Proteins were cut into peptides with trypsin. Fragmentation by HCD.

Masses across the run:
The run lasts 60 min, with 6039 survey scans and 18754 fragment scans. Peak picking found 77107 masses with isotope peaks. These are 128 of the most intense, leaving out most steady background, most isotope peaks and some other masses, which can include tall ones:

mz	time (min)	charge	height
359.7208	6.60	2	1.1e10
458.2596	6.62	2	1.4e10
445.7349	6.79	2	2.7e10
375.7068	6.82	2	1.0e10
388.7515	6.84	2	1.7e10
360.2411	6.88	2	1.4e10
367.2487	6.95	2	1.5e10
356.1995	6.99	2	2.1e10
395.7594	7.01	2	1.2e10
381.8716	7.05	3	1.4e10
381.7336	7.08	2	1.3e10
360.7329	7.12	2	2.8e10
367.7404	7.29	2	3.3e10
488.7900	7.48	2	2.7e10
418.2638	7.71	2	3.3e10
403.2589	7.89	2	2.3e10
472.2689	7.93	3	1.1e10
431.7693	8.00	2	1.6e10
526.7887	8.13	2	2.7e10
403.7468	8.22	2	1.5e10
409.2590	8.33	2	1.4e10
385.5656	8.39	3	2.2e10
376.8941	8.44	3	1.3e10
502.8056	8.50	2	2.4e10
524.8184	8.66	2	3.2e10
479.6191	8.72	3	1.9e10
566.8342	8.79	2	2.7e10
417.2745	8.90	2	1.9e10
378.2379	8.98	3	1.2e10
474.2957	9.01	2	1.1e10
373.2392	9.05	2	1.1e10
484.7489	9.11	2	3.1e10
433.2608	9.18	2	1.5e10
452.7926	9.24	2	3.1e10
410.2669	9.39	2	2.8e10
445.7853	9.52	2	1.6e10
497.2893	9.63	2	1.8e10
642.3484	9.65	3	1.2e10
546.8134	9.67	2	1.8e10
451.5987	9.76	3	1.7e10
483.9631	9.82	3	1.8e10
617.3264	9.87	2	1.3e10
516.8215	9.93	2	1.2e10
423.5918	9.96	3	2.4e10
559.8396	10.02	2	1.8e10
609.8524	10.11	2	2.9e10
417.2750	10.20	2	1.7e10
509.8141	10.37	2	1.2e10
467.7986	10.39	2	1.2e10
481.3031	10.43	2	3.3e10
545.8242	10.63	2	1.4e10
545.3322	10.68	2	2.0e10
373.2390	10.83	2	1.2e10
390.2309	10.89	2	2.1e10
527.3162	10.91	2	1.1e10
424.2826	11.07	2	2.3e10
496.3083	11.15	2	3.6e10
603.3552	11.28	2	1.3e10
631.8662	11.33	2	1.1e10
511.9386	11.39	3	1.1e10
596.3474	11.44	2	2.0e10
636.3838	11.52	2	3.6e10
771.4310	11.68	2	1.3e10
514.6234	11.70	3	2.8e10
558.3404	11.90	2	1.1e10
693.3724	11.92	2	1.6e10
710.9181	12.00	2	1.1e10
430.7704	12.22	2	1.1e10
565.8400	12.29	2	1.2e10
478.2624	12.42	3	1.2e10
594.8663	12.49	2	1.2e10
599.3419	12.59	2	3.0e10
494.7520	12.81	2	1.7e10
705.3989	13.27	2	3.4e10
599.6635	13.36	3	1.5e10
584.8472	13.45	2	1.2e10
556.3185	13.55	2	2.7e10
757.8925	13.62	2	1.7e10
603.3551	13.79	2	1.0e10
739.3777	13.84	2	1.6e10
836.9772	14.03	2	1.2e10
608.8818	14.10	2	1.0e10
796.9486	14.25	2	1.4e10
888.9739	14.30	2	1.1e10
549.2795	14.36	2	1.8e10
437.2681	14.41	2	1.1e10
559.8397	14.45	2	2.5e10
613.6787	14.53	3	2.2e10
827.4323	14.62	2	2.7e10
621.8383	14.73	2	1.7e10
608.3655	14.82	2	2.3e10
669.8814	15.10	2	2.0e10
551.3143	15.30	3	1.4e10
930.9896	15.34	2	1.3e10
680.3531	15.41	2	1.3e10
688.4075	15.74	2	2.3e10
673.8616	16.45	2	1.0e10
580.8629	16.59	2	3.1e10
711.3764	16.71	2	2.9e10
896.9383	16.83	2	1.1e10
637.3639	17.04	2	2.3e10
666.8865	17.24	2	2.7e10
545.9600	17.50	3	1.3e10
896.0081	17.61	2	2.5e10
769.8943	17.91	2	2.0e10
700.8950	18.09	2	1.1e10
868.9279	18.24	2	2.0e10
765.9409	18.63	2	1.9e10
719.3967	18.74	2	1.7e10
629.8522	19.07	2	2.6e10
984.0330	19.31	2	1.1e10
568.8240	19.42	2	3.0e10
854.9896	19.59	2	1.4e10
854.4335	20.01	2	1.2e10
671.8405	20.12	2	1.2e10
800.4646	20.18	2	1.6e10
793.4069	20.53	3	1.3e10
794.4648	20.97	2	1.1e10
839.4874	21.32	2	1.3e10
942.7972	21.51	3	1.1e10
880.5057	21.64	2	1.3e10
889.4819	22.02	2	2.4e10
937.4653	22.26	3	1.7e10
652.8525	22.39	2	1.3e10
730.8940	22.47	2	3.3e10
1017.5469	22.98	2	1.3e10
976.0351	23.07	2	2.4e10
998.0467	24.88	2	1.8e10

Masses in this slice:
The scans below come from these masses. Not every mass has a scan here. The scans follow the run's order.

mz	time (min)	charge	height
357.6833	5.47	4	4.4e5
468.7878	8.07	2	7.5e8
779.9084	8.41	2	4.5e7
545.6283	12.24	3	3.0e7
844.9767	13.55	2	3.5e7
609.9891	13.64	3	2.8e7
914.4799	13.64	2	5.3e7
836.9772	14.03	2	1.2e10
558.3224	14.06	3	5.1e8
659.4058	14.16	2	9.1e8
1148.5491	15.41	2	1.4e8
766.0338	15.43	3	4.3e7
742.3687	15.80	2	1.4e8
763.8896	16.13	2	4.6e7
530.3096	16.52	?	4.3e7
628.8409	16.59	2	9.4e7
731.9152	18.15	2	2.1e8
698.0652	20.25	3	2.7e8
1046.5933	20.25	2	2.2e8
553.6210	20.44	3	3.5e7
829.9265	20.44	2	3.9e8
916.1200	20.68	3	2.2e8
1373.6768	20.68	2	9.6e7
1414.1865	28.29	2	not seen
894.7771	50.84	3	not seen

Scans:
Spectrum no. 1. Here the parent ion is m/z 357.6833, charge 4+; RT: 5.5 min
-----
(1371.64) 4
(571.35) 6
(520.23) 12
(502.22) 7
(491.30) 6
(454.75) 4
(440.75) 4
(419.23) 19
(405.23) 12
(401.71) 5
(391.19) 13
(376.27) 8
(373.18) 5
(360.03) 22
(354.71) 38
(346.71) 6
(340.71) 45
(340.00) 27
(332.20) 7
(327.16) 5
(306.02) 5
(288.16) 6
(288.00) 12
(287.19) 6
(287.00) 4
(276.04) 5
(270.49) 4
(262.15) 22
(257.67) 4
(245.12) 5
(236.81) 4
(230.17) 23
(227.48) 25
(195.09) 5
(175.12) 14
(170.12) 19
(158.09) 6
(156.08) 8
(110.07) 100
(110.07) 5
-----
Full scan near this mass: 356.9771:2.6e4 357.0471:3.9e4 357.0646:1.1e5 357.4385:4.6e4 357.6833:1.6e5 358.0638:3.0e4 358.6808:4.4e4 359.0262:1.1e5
Putative IDs:
1. (+229.16)-QRGHEAEESR (99%)
Assignments:
110.07  imm. H
158.09  y1-NH3
175.12  y1
195.09  internal-GH
230.17  cleaved tag
236.81  b4^3
245.12  y2-NH3
257.67  b2^2
262.15  y2
354.71  b4^2
373.18  y3-H2O
391.19  y3
419.23  b5^2
454.75  b6^2
502.22  y4-H2O
520.23  y4
571.35  b3

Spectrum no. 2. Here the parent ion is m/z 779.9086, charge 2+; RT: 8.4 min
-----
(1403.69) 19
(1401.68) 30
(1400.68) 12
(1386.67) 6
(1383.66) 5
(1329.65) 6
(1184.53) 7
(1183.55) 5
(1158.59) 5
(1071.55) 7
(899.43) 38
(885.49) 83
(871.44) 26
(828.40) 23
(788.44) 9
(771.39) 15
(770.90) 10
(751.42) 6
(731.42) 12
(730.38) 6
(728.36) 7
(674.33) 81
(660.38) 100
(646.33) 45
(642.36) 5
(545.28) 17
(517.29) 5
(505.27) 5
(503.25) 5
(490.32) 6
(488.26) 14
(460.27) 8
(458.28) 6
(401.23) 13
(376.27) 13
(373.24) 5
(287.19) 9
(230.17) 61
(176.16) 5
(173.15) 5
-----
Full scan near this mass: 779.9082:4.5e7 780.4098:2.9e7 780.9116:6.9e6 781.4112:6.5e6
Putative IDs:
1. (+229.16)-GNSGEPGAP(+15.99)GNK(+229.16) (75%)
2. none of these (25%)
Assignments:
230.17  cleaved tag
287.19  b1
373.24  a2
376.27  y1
401.23  b2
460.27  a3
488.26  b3
490.32  y2
517.29  a4
545.28  b4
646.33  a5
660.38  y4
674.33  b5
731.42  y5
770.90  parent-H2O^2
771.39  parent-NH3^2
788.44  y6
828.40  b7
871.44  a8
885.49  y7
899.43  b8
1071.55  y9
1158.59  y10
1183.55  b11

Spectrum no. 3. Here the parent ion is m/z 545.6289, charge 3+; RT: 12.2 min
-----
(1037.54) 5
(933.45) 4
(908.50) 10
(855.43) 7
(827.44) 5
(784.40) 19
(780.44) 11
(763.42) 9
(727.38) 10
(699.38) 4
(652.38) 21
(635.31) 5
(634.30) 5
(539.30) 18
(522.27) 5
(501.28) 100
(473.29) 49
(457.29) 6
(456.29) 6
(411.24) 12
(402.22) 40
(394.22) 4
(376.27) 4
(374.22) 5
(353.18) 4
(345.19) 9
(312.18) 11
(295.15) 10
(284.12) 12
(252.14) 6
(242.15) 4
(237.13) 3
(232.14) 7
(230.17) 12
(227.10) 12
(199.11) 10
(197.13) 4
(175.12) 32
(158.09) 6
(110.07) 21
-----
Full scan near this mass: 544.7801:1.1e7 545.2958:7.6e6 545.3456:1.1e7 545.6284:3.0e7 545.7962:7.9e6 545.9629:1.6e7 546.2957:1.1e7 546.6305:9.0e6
Putative IDs:
1. (+229.16)-DGVPEGAQLQVHR (99%)
Assignments:
110.07  imm. H
158.09  y1-NH3
175.12  y1
197.13  internal-VP
199.11  internal-PE-CO
227.10  internal-PE
230.17  cleaved tag
237.13  internal-VH
242.15  internal-QL
284.12  internal-PEG
295.15  y2-NH3
312.18  y2
345.19  b1
374.22  a2
394.22  y3-NH3
402.22  b2
411.24  y3
473.29  a3
501.28  b3
522.27  y4-NH3
539.30  y4
652.38  y5
699.38  a5
727.38  b5
763.42  y6-NH3
780.44  y6
784.40  b6
827.44  a7
855.43  b7
908.50  y8
1037.54  y9

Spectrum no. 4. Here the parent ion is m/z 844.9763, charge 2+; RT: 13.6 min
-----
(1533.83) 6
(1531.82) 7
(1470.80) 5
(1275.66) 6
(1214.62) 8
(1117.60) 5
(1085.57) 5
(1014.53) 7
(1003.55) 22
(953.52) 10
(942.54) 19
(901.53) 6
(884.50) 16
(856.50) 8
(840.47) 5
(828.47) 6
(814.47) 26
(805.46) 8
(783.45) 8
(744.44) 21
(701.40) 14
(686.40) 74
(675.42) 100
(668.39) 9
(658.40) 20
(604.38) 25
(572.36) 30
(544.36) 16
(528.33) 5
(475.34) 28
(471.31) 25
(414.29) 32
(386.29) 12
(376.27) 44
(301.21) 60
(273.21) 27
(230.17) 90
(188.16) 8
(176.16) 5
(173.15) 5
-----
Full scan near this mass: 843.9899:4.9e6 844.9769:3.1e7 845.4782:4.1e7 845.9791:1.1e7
Putative IDs: no peptide assigned

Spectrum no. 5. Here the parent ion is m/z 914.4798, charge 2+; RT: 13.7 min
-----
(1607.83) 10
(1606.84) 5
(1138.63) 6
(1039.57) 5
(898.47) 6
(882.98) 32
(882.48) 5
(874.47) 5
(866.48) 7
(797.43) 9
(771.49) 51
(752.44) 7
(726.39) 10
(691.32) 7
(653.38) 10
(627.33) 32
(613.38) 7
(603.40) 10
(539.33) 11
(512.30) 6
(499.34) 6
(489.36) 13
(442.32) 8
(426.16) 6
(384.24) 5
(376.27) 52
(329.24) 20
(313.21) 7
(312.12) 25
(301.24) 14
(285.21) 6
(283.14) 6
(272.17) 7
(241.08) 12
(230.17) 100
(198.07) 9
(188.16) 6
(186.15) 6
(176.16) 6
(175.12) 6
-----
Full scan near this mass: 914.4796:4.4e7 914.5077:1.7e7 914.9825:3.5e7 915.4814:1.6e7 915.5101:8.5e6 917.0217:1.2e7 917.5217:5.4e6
Putative IDs:
1. (+229.16)-M(+15.99)AQDVATNVNYK(+229.16) (99%)
Assignments:
230.17  cleaved tag
376.27  y1
384.24  b2-CH4SO
512.30  b3-CH4SO
539.33  y2
627.33  b4-CH4SO
653.38  y3
691.32  b4
726.39  b5-CH4SO
752.44  y4
797.43  b6-CH4SO
866.48  y5
882.48  parent-CH4SO^2
898.47  b7-CH4SO

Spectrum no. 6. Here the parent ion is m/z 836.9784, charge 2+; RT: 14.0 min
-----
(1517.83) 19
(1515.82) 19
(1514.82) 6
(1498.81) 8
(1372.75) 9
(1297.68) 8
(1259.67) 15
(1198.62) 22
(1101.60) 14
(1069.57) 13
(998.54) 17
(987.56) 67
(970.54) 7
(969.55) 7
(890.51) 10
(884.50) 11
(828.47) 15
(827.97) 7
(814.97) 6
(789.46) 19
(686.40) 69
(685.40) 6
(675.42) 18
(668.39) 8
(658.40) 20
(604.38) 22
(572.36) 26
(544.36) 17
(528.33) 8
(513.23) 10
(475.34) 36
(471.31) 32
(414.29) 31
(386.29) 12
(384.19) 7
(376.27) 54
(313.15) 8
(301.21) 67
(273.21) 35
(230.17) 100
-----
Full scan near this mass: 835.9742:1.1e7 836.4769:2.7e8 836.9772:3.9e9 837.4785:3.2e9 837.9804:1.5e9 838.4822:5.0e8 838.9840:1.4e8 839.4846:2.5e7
Putative IDs:
1. (+229.16)-ALGTNPTNAEVK(+229.16) (99%)
Assignments:
230.17  cleaved tag
273.21  a1
301.21  b1
313.15  internal-TNP
376.27  y1
384.19  internal-PTNA
386.29  a2
414.29  b2
471.31  b3
475.34  y2
513.23  internal-PTNAE
544.36  a4
572.36  b4
604.38  y3
658.40  a5
668.39  b5-H2O
675.42  y4
686.40  b5
789.46  y5
827.97  parent-H2O^2
828.47  parent-NH3^2
884.50  b7
890.51  y6
969.55  y7-H2O
970.54  y7-NH3
987.56  y7
998.54  b8
1069.57  b9
1101.60  y8
1198.62  b10
1259.67  y10
1297.68  b11
1372.75  y11

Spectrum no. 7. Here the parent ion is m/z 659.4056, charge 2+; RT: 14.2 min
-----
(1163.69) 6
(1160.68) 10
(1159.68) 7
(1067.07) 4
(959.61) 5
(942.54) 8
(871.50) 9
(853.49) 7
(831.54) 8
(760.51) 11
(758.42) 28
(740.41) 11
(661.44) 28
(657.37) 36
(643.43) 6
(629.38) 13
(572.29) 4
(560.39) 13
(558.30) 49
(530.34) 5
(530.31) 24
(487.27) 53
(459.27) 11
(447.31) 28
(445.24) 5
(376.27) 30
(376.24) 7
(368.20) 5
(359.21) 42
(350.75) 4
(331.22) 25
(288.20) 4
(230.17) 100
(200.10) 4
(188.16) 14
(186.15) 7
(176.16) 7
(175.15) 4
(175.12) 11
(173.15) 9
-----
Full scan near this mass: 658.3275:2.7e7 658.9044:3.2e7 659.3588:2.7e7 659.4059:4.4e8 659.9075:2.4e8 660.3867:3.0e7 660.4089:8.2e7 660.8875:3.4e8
Putative IDs:
1. (+229.16)-EQAVTLAK(+229.16) (99%)
Assignments:
200.10  internal-QA
230.17  cleaved tag
331.22  a1
359.21  b1
376.27  y1
447.31  y2
459.27  a2
487.27  b2
530.31  a3
558.30  b3
560.39  y3
629.38  a4
643.43  y4-H2O
657.37  b4
661.44  y4
740.41  b5-H2O
758.42  b5
760.51  y5
831.54  y6
853.49  b6-H2O
871.50  b6
942.54  b7

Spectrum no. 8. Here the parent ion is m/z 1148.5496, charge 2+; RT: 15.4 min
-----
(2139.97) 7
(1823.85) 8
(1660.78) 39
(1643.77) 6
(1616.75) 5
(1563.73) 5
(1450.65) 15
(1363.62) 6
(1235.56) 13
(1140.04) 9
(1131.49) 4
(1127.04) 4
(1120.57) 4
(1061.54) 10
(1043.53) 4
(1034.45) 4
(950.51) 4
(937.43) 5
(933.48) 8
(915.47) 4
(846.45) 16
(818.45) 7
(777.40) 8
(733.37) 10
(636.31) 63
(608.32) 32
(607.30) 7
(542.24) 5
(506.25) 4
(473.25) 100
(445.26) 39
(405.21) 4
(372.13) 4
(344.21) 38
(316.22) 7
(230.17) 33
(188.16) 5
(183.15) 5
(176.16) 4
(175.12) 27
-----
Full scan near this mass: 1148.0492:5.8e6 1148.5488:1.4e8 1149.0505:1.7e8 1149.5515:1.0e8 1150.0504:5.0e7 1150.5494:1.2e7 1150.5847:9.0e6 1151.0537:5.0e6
Putative IDs:
1. (+229.16)-NEYPLSQSPNC(+57.02)GITTTER (99%)
Assignments:
175.12  y1
230.17  cleaved tag
316.22  a1
344.21  b1
372.13  internal-PNC(+57.02)
405.21  y3
445.26  a2
473.25  b2
506.25  y4
542.24  internal-PNC(+57.02)GI
607.30  y5
608.32  a3
636.31  b3
733.37  b4
777.40  y7
818.45  a5
846.45  b5
915.47  b6-H2O
933.48  b6
937.43  y8
1034.45  y9-NH3
1043.53  b7-H2O
1061.54  b7
1131.49  y10-NH3
1140.04  parent-NH3^2
1235.56  y11
1363.62  y12
1450.65  y13
1563.73  y14
1643.77  y15-NH3
1660.78  y15
1823.85  y16

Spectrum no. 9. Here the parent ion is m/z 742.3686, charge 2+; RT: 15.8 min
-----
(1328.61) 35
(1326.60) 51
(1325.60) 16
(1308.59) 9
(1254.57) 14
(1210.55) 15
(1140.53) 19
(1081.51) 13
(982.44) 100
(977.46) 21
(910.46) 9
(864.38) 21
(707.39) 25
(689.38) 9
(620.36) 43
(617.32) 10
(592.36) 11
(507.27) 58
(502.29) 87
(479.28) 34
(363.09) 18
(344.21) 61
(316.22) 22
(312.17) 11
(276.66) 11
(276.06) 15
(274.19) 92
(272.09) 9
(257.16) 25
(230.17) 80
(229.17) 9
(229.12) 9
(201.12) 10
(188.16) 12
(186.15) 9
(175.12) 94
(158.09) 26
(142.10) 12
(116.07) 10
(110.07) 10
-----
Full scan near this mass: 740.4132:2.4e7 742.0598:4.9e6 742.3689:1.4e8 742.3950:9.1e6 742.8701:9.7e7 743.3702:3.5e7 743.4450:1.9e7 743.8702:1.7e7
Putative IDs:
1. (+229.16)-NYLSC(+57.02)DVEVR (99%)
Assignments:
158.09  y1-NH3
175.12  y1
201.12  internal-LS
229.12  internal-VE
230.17  cleaved tag
257.16  y2-NH3
274.19  y2
276.06  internal-C(+57.02)D
316.22  a1
344.21  b1
363.09  internal-SC(+57.02)D
479.28  a2
502.29  y4
507.27  b2
592.36  a3
617.32  y5
620.36  b3
689.38  b4-H2O
707.39  b4
864.38  y7
977.46  y8
982.44  b6
1081.51  b7
1140.53  y9
1210.55  b8

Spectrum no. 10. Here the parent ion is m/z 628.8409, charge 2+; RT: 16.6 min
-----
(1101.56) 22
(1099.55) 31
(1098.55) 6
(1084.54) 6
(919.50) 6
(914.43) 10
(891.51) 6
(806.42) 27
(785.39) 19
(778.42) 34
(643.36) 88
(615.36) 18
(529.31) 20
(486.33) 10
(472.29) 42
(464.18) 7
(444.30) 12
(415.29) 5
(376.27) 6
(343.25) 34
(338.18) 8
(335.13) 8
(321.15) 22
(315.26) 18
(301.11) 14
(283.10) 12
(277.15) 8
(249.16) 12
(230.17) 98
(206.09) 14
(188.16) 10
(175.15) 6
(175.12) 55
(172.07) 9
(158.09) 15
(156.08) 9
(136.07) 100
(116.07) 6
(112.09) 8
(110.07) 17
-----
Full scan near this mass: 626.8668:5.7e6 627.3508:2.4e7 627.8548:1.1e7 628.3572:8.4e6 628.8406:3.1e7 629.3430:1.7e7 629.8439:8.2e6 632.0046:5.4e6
Putative IDs:
1. (+229.16)-LEGNYLYR (99%)
Assignments:
112.09  imm. R-NH3
136.07  imm. Y
158.09  y1-NH3
172.07  internal-GN
175.12  y1
230.17  cleaved tag
249.16  internal-YL-CO
277.15  internal-YL
283.10  internal-EGN-H2O
301.11  internal-EGN
315.26  a1
321.15  y2-NH3
335.13  internal-GNY
338.18  y2
343.25  b1
444.30  a2
464.18  internal-EGNY
472.29  b2
529.31  b3
615.36  a4
643.36  b4
778.42  a5
785.39  y6
806.42  b5
891.51  a6
914.43  y7
919.50  b6

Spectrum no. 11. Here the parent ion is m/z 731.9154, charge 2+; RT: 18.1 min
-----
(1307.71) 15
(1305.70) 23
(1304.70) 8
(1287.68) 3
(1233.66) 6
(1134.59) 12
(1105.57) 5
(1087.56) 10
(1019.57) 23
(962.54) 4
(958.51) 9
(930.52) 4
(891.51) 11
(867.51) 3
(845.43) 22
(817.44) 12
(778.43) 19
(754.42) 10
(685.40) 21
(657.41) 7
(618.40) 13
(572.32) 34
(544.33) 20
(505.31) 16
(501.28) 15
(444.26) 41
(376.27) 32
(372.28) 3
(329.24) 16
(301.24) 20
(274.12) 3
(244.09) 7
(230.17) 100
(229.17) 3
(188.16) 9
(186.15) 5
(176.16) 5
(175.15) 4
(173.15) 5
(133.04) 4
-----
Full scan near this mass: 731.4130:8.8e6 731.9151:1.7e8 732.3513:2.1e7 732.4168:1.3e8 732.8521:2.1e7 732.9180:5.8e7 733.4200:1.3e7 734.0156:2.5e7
Putative IDs:
1. (+229.16)-VDGALC(+57.02)LEK(+229.16) (99%)
Assignments:
133.04  imm. C(cam)
230.17  cleaved tag
244.09  internal-DGA
274.12  internal-LC(+57.02)
301.24  a1
329.24  b1
376.27  y1
444.26  b2
501.28  b3
505.31  y2
544.33  a4
572.32  b4
618.40  y3
657.41  a5
685.40  b5
778.43  y4
817.44  a6
845.43  b6
891.51  y5
930.52  a7
958.51  b7
962.54  y6
1019.57  y7
1087.56  b8
1134.59  y8

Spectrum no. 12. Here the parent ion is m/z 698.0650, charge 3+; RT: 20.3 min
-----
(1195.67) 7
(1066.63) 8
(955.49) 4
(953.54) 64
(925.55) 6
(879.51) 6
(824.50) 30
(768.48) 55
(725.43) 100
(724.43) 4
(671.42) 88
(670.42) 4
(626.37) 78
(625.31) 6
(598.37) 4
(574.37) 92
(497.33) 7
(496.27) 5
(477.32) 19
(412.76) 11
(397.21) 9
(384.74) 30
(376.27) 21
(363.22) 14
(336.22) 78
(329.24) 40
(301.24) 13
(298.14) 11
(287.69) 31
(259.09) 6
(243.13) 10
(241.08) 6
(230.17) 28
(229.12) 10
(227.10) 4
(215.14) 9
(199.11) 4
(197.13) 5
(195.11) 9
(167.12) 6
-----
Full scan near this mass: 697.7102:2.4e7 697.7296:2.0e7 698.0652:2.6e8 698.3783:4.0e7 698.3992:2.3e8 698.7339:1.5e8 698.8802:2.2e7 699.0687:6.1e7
Putative IDs:
1. (+229.16)-VPAEVVEIEEPPPTK(+229.16) (99%)
Assignments:
167.12  internal-PP-CO
195.11  internal-PP
199.11  internal-PT
215.14  internal-EI-CO
227.10  internal-EP
229.12  internal-EV
230.17  cleaved tag
241.08  internal-EE-H2O
243.13  internal-EI
259.09  internal-EE
287.69  y3^2
298.14  internal-PAE
301.24  a1
329.24  b1
336.22  y4^2
376.27  y1
384.74  y5^2
397.21  internal-PAEV
477.32  y2
496.27  internal-PAEVV
497.33  b3
574.37  y3
598.37  a4
625.31  internal-PAEVVE
626.37  b4
671.42  y4
725.43  b5
768.48  y5
824.50  b6
879.51  y6-H2O
925.55  a7
953.54  b7
1066.63  b8
1195.67  b9

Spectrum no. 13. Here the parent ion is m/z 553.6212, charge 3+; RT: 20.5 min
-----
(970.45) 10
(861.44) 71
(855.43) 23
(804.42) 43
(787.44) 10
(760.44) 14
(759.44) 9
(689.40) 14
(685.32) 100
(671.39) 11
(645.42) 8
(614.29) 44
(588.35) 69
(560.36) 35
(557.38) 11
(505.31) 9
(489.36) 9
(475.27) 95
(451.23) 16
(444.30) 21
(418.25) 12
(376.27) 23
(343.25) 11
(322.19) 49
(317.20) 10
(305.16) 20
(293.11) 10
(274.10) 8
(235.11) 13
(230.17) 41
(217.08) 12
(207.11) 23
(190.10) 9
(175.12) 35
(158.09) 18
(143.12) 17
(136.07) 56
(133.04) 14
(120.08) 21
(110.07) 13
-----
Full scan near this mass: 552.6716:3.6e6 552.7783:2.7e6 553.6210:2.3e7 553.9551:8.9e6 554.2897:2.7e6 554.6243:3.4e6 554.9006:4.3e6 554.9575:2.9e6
Putative IDs:
1. (+229.16)-STGLTDGIAYEFR (99%)
Assignments:
120.08  imm. F
136.07  imm. Y
158.09  y1-NH3
175.12  y1
207.11  internal-AY-CO
217.08  internal-TD
230.17  cleaved tag
235.11  internal-AY
274.10  internal-TDG
293.11  internal-YE
305.16  y2-NH3
317.20  b1
322.19  y2
418.25  b2
451.23  y3
475.27  b3
560.36  a4
588.35  b4
614.29  y4
671.39  b5-H2O
685.32  y5
689.40  b5
804.42  b6
855.43  y7
861.44  b7
970.45  y8

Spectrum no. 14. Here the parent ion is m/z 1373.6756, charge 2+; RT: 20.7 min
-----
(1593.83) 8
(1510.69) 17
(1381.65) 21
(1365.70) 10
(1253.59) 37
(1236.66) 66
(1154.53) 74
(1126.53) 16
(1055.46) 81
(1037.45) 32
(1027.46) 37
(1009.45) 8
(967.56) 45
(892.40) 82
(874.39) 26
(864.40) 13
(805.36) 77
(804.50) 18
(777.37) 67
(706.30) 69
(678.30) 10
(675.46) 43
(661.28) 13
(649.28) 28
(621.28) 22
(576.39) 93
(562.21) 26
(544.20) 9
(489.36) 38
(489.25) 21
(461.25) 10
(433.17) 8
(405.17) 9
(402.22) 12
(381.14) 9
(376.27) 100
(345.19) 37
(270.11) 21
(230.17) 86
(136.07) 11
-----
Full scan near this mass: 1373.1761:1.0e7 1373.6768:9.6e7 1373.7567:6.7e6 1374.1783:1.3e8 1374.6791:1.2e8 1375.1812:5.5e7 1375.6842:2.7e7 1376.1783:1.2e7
Putative IDs:
1. (+229.16)-DGSC(+57.02)GVSYVVQEPGDYEVSIK(+229.16) (99%)
Assignments:
136.07  imm. Y
230.17  cleaved tag
270.11  internal-PGD
345.19  b1
376.27  y1
402.22  b2
433.17  internal-PGDY
461.25  a3
489.25  b3
489.36  y2
562.21  internal-PGDYE
576.39  y3
621.28  a4
649.28  b4
661.28  internal-PGDYEV
675.46  y4
678.30  a5
706.30  b5
777.37  a6
804.50  y5
805.36  b6
864.40  a7
874.39  b7-H2O
892.40  b7
967.56  y6
1027.46  a8
1037.45  b8-H2O
1055.46  b8
1126.53  a9
1154.53  b9
1236.66  y9
1253.59  b10
1365.70  y10
1381.65  b11
1510.69  b12

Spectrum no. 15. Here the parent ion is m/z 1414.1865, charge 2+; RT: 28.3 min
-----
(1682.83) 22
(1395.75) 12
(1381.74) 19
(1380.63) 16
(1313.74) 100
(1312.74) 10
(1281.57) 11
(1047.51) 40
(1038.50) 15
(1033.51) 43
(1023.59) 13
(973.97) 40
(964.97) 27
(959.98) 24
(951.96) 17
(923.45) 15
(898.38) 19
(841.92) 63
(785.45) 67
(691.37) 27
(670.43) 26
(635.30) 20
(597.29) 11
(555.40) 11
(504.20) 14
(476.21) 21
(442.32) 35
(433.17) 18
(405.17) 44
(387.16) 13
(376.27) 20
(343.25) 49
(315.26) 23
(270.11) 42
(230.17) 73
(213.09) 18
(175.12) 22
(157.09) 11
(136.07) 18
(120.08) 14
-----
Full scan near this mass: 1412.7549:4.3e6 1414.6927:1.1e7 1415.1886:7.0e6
Putative IDs:
1. (+229.16)-LVIDDVRPEDEGDYTFVPDGYAL (99%)
Assignments:
120.08  imm. F
136.07  imm. Y
213.09  internal-PD
230.17  cleaved tag
270.11  internal-PDG
315.26  a1
343.25  b1
433.17  internal-PDGY
442.32  b2
504.20  internal-PDGYA
555.40  b3
635.30  y6
670.43  b4
785.45  b5
841.92  b13^2
923.45  b14^2
964.97  b15-H2O^2
973.97  b15^2
1023.59  b7-NH3
1038.50  b16-H2O^2
1047.51  b16^2
1381.74  b10
1682.83  b13

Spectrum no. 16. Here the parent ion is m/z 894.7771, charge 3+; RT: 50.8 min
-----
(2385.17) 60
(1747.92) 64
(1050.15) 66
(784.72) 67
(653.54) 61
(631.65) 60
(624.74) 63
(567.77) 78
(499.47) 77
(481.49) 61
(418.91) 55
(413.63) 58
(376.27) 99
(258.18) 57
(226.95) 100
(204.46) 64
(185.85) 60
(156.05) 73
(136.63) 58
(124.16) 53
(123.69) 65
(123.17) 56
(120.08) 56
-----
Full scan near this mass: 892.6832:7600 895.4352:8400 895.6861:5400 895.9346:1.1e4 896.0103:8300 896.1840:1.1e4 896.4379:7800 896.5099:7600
Putative IDs: not identified

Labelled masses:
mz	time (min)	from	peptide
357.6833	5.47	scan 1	(+229.16)-QRGHEAEESR
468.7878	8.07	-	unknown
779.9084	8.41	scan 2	(+229.16)-GNSGEPGAP(+15.99)GNK(+229.16) (uncertain)
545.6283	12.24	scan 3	(+229.16)-DGVPEGAQLQVHR
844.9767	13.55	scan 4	unknown
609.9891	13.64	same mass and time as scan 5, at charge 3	(+229.16)-M(+15.99)AQDVATNVNYK(+229.16)
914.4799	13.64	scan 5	(+229.16)-M(+15.99)AQDVATNVNYK(+229.16)
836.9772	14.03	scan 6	(+229.16)-ALGTNPTNAEVK(+229.16)
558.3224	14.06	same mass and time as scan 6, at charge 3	(+229.16)-ALGTNPTNAEVK(+229.16)
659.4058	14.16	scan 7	(+229.16)-EQAVTLAK(+229.16)
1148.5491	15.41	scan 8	(+229.16)-NEYPLSQSPNC(+57.02)GITTTER
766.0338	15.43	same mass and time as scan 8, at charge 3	(+229.16)-NEYPLSQSPNC(+57.02)GITTTER
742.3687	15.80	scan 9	(+229.16)-NYLSC(+57.02)DVEVR
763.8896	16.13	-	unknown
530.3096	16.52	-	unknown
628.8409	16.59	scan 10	(+229.16)-LEGNYLYR
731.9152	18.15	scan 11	(+229.16)-VDGALC(+57.02)LEK(+229.16)
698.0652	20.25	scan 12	(+229.16)-VPAEVVEIEEPPPTK(+229.16)
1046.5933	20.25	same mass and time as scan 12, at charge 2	(+229.16)-VPAEVVEIEEPPPTK(+229.16)
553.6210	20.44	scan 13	(+229.16)-STGLTDGIAYEFR
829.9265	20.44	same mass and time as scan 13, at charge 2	(+229.16)-STGLTDGIAYEFR
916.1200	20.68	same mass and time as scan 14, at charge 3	(+229.16)-DGSC(+57.02)GVSYVVQEPGDYEVSIK(+229.16)
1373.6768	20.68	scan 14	(+229.16)-DGSC(+57.02)GVSYVVQEPGDYEVSIK(+229.16)
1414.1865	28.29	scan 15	(+229.16)-LVIDDVRPEDEGDYTFVPDGYAL
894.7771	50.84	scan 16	unknown